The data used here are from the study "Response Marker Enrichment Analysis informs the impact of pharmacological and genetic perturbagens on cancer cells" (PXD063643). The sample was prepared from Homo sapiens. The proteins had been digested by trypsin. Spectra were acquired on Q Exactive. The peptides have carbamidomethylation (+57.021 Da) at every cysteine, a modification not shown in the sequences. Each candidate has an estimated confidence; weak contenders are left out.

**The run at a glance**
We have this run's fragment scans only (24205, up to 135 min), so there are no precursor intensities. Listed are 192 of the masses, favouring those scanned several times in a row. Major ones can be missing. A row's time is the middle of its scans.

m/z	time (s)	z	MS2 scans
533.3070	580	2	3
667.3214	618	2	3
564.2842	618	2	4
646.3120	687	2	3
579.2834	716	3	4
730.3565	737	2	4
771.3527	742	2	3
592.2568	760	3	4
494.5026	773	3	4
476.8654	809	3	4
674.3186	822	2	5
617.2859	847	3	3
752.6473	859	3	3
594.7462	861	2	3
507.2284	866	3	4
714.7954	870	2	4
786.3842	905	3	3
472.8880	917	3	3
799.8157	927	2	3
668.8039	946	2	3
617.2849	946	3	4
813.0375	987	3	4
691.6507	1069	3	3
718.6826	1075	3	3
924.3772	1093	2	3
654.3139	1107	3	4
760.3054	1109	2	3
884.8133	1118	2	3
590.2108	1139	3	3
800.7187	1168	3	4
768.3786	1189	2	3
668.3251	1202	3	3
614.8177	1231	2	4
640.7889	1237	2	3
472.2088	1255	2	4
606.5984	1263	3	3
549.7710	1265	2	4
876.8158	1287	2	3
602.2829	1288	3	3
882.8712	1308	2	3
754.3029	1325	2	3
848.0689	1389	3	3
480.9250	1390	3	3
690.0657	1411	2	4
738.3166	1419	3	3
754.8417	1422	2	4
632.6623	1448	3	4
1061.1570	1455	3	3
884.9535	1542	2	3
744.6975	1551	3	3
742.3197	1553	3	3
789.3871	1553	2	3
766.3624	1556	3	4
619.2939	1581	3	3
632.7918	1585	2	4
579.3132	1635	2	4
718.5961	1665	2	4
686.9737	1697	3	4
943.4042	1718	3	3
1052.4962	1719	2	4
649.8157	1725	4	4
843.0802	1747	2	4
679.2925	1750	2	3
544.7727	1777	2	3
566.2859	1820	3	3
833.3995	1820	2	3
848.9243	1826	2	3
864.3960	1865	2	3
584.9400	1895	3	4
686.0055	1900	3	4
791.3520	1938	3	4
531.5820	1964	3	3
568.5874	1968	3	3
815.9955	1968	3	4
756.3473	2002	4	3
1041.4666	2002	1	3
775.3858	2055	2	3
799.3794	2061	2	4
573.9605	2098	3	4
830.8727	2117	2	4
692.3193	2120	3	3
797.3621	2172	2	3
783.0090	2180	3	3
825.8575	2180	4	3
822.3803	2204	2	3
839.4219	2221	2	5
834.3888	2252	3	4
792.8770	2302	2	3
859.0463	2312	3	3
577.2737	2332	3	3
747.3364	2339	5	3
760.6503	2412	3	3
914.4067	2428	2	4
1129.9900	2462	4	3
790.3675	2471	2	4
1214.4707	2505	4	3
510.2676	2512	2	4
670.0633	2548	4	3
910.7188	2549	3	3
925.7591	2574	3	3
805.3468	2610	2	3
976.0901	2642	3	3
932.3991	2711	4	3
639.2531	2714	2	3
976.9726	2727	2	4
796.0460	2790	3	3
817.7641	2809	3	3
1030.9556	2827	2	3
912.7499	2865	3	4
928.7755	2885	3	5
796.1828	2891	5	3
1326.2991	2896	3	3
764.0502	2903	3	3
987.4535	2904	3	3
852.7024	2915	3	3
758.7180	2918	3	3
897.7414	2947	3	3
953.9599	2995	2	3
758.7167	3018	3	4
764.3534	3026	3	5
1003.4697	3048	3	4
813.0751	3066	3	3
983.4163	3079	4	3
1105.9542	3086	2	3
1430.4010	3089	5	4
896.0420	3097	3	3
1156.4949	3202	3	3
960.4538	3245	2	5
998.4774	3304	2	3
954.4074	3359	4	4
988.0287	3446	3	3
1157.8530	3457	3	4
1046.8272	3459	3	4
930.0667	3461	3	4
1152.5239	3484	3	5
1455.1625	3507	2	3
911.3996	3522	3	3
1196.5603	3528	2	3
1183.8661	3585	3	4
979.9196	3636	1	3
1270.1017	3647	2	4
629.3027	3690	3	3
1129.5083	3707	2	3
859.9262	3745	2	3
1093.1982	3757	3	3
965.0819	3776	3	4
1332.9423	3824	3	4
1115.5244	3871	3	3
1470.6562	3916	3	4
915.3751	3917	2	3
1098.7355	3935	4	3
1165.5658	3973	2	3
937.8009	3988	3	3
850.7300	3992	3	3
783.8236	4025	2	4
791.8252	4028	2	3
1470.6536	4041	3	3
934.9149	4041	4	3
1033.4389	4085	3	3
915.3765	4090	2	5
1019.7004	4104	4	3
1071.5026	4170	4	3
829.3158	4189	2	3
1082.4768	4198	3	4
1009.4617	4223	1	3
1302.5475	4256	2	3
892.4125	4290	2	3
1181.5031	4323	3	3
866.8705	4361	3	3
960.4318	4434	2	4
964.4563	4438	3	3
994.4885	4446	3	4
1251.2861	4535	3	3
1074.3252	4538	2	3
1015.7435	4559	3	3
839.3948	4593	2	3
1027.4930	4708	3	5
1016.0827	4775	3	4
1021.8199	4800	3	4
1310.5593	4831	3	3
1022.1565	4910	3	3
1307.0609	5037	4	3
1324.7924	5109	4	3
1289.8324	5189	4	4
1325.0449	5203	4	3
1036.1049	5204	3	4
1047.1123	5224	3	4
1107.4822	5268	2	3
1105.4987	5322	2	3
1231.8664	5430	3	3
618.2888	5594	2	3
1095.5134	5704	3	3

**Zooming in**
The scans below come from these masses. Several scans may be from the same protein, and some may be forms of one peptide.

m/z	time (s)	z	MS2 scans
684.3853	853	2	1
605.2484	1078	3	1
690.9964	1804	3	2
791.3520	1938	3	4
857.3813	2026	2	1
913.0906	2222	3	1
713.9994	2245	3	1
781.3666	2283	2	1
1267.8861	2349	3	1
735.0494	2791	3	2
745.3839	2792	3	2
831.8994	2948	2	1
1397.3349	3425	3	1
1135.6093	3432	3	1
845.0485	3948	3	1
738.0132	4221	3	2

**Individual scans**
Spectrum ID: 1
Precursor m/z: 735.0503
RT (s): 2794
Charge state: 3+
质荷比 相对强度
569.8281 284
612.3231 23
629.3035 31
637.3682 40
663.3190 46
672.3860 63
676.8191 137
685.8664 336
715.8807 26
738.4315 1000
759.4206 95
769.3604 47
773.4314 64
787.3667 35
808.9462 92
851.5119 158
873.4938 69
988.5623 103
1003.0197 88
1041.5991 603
Candidate: PTMEQAVQTASAHLPAPAAVGR [90%]
From: Protein LSM14 homolog A (LSM14A, Q8ND56)
Identified fragments:
738.4315 → y(8)
851.5119 → y(9)
676.8191 → b(13)++
988.5623 → y(10)
808.9462 → y(17)++
1003.0197 → y(20)++
773.4314 → y(16)++

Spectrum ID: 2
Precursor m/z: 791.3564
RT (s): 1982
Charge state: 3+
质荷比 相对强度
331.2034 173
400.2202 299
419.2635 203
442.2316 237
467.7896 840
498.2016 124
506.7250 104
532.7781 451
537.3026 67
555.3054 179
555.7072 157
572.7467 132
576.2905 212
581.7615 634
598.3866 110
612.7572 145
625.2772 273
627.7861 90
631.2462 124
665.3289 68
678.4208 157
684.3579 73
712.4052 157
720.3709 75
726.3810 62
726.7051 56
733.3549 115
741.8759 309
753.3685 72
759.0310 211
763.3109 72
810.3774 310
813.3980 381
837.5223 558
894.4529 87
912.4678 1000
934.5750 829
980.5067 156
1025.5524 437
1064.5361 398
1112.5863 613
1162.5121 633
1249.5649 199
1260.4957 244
Candidate: SPEKIEEVLSPEGS(ph)PSKS(ph)PSK [80%]; SPEKIEEVLSPEGS(ph)PSKSPS(ph)K [10%]
From: Gamma-adducin (ADD3, Q9UEY8)
Identified fragments (top candidate):
912.4678 → b(8)
581.7615 → y(11)-H3PO4++
1162.5121 → y(11)-H3PO4
1112.5863 → b(10)
1025.5524 → b(9)
813.3980 → b(7)
810.3774 → y(7)
400.2202 → y(4)-H3PO4
625.2772 → y(12)-H3PO4++
1260.4957 → y(11)
442.2316 → b(4)
331.2034 → y(3)
712.4052 → y(7)-H3PO4
498.2016 → y(4)
894.4529 → b(8)-H2O
684.3579 → b(6)
537.3026 → b(5)-H2O

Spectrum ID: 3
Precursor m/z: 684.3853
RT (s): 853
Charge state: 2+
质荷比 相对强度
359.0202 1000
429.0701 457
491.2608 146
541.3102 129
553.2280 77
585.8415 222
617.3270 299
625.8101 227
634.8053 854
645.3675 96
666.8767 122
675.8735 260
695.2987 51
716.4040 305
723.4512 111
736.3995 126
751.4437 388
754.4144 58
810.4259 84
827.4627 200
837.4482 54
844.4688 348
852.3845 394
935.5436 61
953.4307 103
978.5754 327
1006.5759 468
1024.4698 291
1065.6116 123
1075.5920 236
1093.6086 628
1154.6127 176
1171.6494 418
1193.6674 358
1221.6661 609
Candidate: PVSTRPLPSASQK [99%]
From: Protein LSM14 homolog A (LSM14A, Q8ND56)
Identified fragments:
1093.6086 → b(11)
1221.6661 → b(12)
1006.5759 → b(10)
1171.6494 → y(11)
751.4437 → b(7)
1193.6674 → a(12)
978.5754 → a(10)
617.3270 → y(6)
675.8735 → parent-NH3++
1075.5920 → b(11)-H2O
827.4627 → y(8)
1154.6127 → y(11)-NH3
541.3102 → b(5)
1065.6116 → a(11)
723.4512 → a(7)
810.4259 → y(8)-NH3
935.5436 → b(9)

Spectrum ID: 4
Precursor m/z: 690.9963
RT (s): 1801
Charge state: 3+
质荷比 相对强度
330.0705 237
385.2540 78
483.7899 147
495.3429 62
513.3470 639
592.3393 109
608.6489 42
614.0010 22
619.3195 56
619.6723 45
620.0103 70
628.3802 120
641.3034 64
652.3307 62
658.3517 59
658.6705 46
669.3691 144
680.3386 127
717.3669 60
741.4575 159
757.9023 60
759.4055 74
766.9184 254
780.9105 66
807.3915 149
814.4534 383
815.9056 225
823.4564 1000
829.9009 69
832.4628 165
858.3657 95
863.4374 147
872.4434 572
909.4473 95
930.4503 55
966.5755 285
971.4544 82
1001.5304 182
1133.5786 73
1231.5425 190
Candidate: TQLS(ph)QGRSS(ph)PQLDPLRK [80%]; TQLS(ph)QGRS(ph)SPQLDPLRK [10%]
From: Protein LSM14 homolog A (LSM14A, Q8ND56)
Identified fragments (top candidate):
513.3470 → y(4)
872.4434 → y(15)-H3PO4++
966.5755 → y(8)
815.9056 → y(14)-H3PO4++
741.4575 → y(6)
483.7899 → y(8)++
680.3386 → y(11)-NH3++
628.3802 → y(5)
1133.5786 → y(9)
495.3429 → y(4)-H2O
717.3669 → y(12)++

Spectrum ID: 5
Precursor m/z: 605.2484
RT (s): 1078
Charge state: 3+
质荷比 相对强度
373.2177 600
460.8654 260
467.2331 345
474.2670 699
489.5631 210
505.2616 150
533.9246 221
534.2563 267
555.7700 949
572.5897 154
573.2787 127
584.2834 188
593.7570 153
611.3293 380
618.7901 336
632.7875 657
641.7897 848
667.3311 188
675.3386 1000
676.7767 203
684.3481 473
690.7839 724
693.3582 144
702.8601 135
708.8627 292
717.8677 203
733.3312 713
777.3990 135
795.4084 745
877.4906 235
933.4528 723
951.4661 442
Candidate: SYIS(ph)PHSS(ph)PSHTPTR [90%]; SYIS(ph)PHS(ph)SPSHTPTR [5%]
From: Autophagy-related protein 2 homolog B (ATG2B, Q96BY7)
Identified fragments (top candidate):
795.4084 → y(7)
733.3312 → y(13)-H3PO4++
474.2670 → y(4)
373.2177 → y(3)
951.4661 → y(9)-H3PO4
611.3293 → y(5)
667.3311 → b(6)-H3PO4
572.5897 → parent-H3PO4+++
593.7570 → y(10)++
777.3990 → y(7)-H2O

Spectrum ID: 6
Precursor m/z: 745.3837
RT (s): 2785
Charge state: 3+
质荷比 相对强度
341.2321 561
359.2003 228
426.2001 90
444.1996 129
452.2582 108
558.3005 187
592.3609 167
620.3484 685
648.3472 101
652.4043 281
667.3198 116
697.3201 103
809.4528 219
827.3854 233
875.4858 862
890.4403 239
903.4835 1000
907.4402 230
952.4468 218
Candidate: RPPTPAPWPSSGLGT(ph)PLTPPK [80%]
From: SH3KBP1-binding protein 1 (SHKBP1, Q8TBC3), if the peptide is right
Identified fragments:
903.4835 → b(8)
875.4858 → a(8)
620.3484 → b(6)
652.4043 → y(6)
890.4403 → y(8)
359.2003 → b(7)++
452.2582 → b(4)

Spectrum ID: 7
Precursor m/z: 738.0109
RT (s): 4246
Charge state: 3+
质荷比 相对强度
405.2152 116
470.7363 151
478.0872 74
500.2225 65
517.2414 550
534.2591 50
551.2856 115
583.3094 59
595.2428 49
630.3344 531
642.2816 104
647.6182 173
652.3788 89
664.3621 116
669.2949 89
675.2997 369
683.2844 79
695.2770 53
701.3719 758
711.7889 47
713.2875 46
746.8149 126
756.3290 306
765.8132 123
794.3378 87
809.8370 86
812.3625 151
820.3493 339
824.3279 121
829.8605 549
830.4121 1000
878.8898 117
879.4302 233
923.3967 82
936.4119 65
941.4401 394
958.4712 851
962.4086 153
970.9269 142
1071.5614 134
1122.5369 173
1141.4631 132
Candidate: YSTMETVEEALQEAINNNR [90%]
From: E3 ISG15--protein ligase HERC5 (HERC5, Q9UII4)
Identified fragments:
830.4121 → y(7)
958.4712 → y(8)
701.3719 → y(6)
517.2414 → y(4)
630.3344 → y(5)
941.4401 → y(8)-NH3
470.7363 → y(8)-H2O++
812.3625 → b(7)
1071.5614 → y(9)
1141.4631 → b(10)
794.3378 → b(7)-H2O
923.3967 → b(8)-H2O
500.2225 → y(4)-NH3
695.2770 → b(6)-H2O
713.2875 → b(6)

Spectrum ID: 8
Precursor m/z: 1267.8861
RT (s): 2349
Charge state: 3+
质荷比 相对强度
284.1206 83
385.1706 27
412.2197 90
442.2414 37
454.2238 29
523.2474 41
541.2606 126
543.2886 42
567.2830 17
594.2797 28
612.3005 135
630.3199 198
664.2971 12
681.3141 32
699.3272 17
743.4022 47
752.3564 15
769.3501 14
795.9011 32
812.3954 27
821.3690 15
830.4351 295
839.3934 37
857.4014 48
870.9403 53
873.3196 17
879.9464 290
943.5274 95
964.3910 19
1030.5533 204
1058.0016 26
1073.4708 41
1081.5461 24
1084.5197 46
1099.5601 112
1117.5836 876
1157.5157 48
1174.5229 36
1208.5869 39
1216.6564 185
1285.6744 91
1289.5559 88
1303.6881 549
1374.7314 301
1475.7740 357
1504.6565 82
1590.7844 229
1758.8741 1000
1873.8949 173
Candidate: SPVQEASSATDTDTNS(ph)QEDPADTASVSSLSLSTGHTK [65%]; SPVQEASSATDTDT(ph)NSQEDPADTASVSSLSLSTGHTK [30%]
From: Protein FAM91A1 (FAM91A1, Q658Y4)
Identified fragments (top candidate):
1758.8741 → y(18)
1117.5836 → y(11)
1303.6881 → y(13)
1475.7740 → y(15)
1374.7314 → y(14)
830.4351 → y(8)
879.9464 → y(18)++
1590.7844 → y(16)
1030.5533 → y(10)
630.3199 → y(6)
1216.6564 → y(12)
1873.8949 → y(19)
612.3005 → b(6)
541.2606 → b(5)
1099.5601 → y(11)-H2O
943.5274 → y(9)
1285.6744 → y(13)-H2O
412.2197 → b(4)
1289.5559 → b(13)
1504.6565 → b(15)
870.9403 → y(18)-H2O++
857.4014 → b(9)
743.4022 → y(7)
543.2886 → y(5)
1073.4708 → b(11)
523.2474 → b(5)-H2O
442.2414 → y(4)
839.3934 → b(9)-H2O
1174.5229 → b(12)
795.9011 → y(16)++
681.3141 → b(7)-H2O
594.2797 → b(6)-H2O
385.1706 → internal PADT
699.3272 → b(7)

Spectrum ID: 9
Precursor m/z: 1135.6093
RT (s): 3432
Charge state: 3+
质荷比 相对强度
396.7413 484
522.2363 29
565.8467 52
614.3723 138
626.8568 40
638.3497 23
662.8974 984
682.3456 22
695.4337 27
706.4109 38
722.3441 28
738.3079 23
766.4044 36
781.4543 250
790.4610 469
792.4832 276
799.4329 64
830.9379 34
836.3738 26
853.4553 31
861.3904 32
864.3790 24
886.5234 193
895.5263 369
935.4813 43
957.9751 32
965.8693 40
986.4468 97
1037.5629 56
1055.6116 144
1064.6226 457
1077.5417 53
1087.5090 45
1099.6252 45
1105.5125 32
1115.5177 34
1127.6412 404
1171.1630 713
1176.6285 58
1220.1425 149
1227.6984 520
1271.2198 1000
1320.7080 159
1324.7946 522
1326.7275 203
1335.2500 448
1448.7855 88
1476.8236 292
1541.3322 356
Candidate: ILEGPQQSLSGS(ph)PLQPIPASPPPQIPPGLRPR [90%]
From: DNA-directed RNA polymerase I subunit RPA34 (POLR1G, O15446)
Identified fragments:
1271.2198 → y(25)-H3PO4++
662.8974 → y(12)++
1171.1630 → y(23)-H3PO4++
1324.7946 → y(12)
1227.6984 → y(24)-H3PO4++
396.7413 → y(7)++
790.4610 → y(15)++
1064.6226 → y(20)++
1335.2500 → y(26)-H3PO4++
1127.6412 → y(22)-H3PO4++
895.5263 → y(17)++
792.4832 → y(7)
781.4543 → y(15)-H2O++
886.5234 → y(17)-H2O++
1220.1425 → y(23)++
1055.6116 → y(20)-H2O++
614.3723 → y(11)++
1176.6285 → y(22)++
565.8467 → y(10)++
706.4109 → y(13)++
766.4044 → b(7)
853.4553 → b(8)
695.4337 → y(6)
638.3497 → b(6)

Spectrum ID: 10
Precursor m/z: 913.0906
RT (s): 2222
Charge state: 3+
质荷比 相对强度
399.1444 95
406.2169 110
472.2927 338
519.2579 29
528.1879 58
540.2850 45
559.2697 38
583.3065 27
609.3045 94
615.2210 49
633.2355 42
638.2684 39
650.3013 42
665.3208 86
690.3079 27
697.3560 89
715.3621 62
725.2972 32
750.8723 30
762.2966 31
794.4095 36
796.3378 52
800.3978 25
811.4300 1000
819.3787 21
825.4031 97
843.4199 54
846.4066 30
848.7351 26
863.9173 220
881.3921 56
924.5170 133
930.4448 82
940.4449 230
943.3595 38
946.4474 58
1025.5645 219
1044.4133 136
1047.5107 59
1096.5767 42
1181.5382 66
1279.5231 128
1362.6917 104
Candidate: GQVSQETLSEEASS(ph)QATLPNQPVEK [35%]; GQVSQETLSEEAS(ph)SQATLPNQPVEK [20%]
From: Fanconi anemia group I protein (FANCI, Q9NVI1), if the peptide is right
Identified fragments (top candidate):
811.4300 → y(7)
1025.5645 → y(9)
924.5170 → y(8)
406.2169 → y(7)++
825.4031 → b(8)-H2O
697.3560 → y(6)-NH3
665.3208 → internal PNQPVE
930.4448 → b(9)
843.4199 → b(8)
540.2850 → y(10)-NH3++
794.4095 → y(7)-NH3
583.3065 → y(5)-NH3

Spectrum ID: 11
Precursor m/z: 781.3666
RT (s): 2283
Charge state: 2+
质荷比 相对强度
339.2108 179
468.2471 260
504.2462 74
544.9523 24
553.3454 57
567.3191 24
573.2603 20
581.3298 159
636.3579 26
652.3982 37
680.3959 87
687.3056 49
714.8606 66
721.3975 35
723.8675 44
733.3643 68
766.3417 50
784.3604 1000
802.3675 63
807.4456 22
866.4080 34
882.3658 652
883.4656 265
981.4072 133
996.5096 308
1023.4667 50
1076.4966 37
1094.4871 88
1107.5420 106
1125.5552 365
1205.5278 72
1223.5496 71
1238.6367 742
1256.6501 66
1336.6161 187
Candidate: PQLEIVPNS(ph)AEER [99%]
From: Alpha-S1-casein (CSN1S1, P02662, Bos taurus), a common contaminant
Identified fragments:
784.3604 → y(7)-H3PO4
1238.6367 → y(11)-H3PO4
1125.5552 → y(10)-H3PO4
996.5096 → y(9)-H3PO4
468.2471 → b(4)
1336.6161 → y(11)
581.3298 → b(5)
981.4072 → y(8)
1094.4871 → y(9)
680.3959 → b(6)
504.2462 → y(4)
1205.5278 → y(10)-H2O
1223.5496 → y(10)
687.3056 → y(6)-H3PO4
573.2603 → y(5)-H3PO4

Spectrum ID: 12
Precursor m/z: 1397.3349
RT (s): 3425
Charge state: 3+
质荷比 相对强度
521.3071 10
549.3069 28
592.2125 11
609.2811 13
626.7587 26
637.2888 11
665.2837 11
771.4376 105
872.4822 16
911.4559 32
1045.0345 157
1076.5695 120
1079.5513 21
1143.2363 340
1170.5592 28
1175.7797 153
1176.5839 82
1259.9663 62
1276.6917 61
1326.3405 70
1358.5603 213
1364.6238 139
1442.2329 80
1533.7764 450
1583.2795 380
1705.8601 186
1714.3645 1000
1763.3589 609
Candidate: T(ph)VSSPIPYTPSPSSSRPIS(ph)PGLSYASHTVGFTPPTSLTR [45%]; T(ph)VSSPIPYTPS(ph)PSSSRPISPGLSYASHTVGFTPPTSLTR [15%]; TVSS(ph)PIPYTPSPS(ph)SSRPISPGLSYASHTVGFTPPTSLTR [15%]
From: Coiled-coil domain-containing protein 6 (CCDC6, Q16204), if the peptide is right
Identified fragments (top candidate):
1714.3645 → y(33)-H3PO4++
1763.3589 → y(33)++
1533.7764 → y(30)-H3PO4++
1045.0345 → y(20)++
1076.5695 → y(10)
771.4376 → y(7)
1176.5839 → y(22)-NH3++
1276.6917 → y(12)
911.4559 → y(17)++
1079.5513 → y(21)-H3PO4++
872.4822 → y(8)
665.2837 → b(6)

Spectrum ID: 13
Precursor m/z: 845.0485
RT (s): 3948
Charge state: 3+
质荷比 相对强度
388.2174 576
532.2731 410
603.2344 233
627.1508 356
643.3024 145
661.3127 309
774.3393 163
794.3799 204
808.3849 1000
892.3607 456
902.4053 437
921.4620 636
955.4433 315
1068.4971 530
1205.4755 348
Candidate: SGS(ph)PRPTEPTDFLM(ox)LFEGSPSGK [70%]; S(ph)GSPRPTEPTDFLM(ox)LFEGSPSGK [10%]; SGSPRPT(ph)EPTDFLM(ox)LFEGSPSGK [5%]
From: Centrosomal protein of 131 kDa (CEP131, Q9UPN4)
Identified fragments (top candidate):
808.3849 → y(8)
921.4620 → y(9)
388.2174 → y(4)
1068.4971 → y(10)
892.3607 → b(8)
532.2731 → y(6)
1205.4755 → b(11)
661.3127 → y(7)
603.2344 → b(11)++
794.3799 → b(8)-H3PO4
643.3024 → y(7)-H2O

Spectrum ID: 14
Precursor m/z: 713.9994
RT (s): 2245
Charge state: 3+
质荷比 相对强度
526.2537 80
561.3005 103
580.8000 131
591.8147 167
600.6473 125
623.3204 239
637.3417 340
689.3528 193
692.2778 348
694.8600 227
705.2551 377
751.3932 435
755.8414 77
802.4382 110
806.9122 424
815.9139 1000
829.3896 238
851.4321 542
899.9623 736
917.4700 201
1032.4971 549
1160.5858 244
Candidate: SSS(ph)PAELDLKDDLQQTQGK [50%]; S(ph)SSPAELDLKDDLQQTQGK [30%]; SS(ph)SPAELDLKDDLQQTQGK [20%]
From: Ral GTPase-activating protein subunit alpha-2 (RALGAPA2, Q2PPJ7)
Identified fragments (top candidate):
815.9139 → y(14)++
899.9623 → y(16)++
1032.4971 → y(9)
851.4321 → y(15)++
751.3932 → y(13)++
806.9122 → y(14)-H2O++
637.3417 → y(11)++
1160.5858 → y(10)
694.8600 → y(12)++
917.4700 → y(8)
689.3528 → y(6)
580.8000 → y(10)++
802.4382 → y(7)
561.3005 → y(5)
526.2537 → internal PAELD

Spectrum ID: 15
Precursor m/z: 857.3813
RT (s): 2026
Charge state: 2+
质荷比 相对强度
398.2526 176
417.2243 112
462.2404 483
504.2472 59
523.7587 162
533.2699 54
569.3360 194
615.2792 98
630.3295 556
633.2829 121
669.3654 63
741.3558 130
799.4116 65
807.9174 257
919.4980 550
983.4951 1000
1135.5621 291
Candidate: SLSFS(ph)EPQQPAPAM(ox)K [50%]; SLS(ph)FSEPQQPAPAM(ox)K [25%]; S(ph)LSFSEPQQPAPAM(ox)K [15%]
From: Zinc finger protein 395 (ZNF395, Q9H8N7)
Identified fragments (top candidate):
983.4951 → y(9)
630.3295 → y(6)
919.4980 → y(9)-CH4SO
462.2404 → y(4)
741.3558 → y(7)-NH3
633.2829 → b(6)-H3PO4
504.2472 → b(5)-H3PO4
533.2699 → y(5)

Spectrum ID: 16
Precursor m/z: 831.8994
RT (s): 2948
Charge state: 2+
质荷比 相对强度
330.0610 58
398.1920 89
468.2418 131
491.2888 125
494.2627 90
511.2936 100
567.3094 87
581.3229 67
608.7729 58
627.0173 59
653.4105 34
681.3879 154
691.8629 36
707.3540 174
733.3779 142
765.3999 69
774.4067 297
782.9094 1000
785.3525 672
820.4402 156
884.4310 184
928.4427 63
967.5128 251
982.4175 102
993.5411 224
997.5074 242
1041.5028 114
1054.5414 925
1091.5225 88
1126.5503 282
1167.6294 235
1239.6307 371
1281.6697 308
Candidate: S(ph)LTNLSFLTDSEKK [95%]
From: Neuron navigator 1 (NAV1, Q8NEY1)
Identified fragments:
782.9094 → parent-H3PO4++
1054.5414 → y(9)
1281.6697 → y(11)
967.5128 → y(8)
1167.6294 → y(10)
707.3540 → y(6)
820.4402 → y(7)
491.2888 → y(4)
511.2936 → b(5)-H3PO4
691.8629 → y(12)++

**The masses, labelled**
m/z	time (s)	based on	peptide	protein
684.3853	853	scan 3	PVSTRPLPSASQK	LSM14A
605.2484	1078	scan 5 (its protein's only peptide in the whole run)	SYIS(ph)PHSS(ph)PSHTPTR (site uncertain)	ATG2B (rests on one peptide)
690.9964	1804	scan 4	TQLS(ph)QGRSS(ph)PQLDPLRK (site uncertain)	LSM14A
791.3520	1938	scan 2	SPEKIEEVLSPEGS(ph)PSKS(ph)PSK (site uncertain)	ADD3
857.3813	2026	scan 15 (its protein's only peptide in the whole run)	SLSFS(ph)EPQQPAPAM(ox)K (site uncertain)	ZNF395 (rests on one peptide)
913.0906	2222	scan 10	GQVSQETLSEEASS(ph)QATLPNQPVEK (only a guess)	FANCI, if the peptide is right
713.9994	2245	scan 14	SSS(ph)PAELDLKDDLQQTQGK (site uncertain)	RALGAPA2
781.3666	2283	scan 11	PQLEIVPNS(ph)AEER	CSN1S1 of Bos taurus, a contaminant
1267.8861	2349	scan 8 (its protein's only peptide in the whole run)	SPVQEASSATDTDTNS(ph)QEDPADTASVSSLSLSTGHTK (site uncertain)	FAM91A1 (rests on one peptide)
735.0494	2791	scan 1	PTMEQAVQTASAHLPAPAAVGR	LSM14A
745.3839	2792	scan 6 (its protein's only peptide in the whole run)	RPPTPAPWPSSGLGT(ph)PLTPPK (uncertain)	SHKBP1, if the peptide is right (rests on one peptide)
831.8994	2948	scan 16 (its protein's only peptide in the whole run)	S(ph)LTNLSFLTDSEKK	NAV1 (rests on one peptide)
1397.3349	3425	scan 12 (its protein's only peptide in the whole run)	T(ph)VSSPIPYTPSPSSSRPIS(ph)PGLSYASHTVGFTPPTSLTR (only a guess)	CCDC6, if the peptide is right (rests on one peptide)
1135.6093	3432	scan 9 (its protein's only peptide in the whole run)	ILEGPQQSLSGS(ph)PLQPIPASPPPQIPPGLRPR	POLR1G (rests on one peptide)
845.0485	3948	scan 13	SGS(ph)PRPTEPTDFLM(ox)LFEGSPSGK (site uncertain)	CEP131
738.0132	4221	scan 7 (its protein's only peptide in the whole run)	YSTMETVEEALQEAINNNR	HERC5 (rests on one peptide)

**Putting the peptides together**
- Scans 1, 3 and 4: 3 peptides of Protein LSM14 homolog A (LSM14A, Q8ND56). These scans cover residues 175-191, 193-214 and 217-229 of its 463 residues.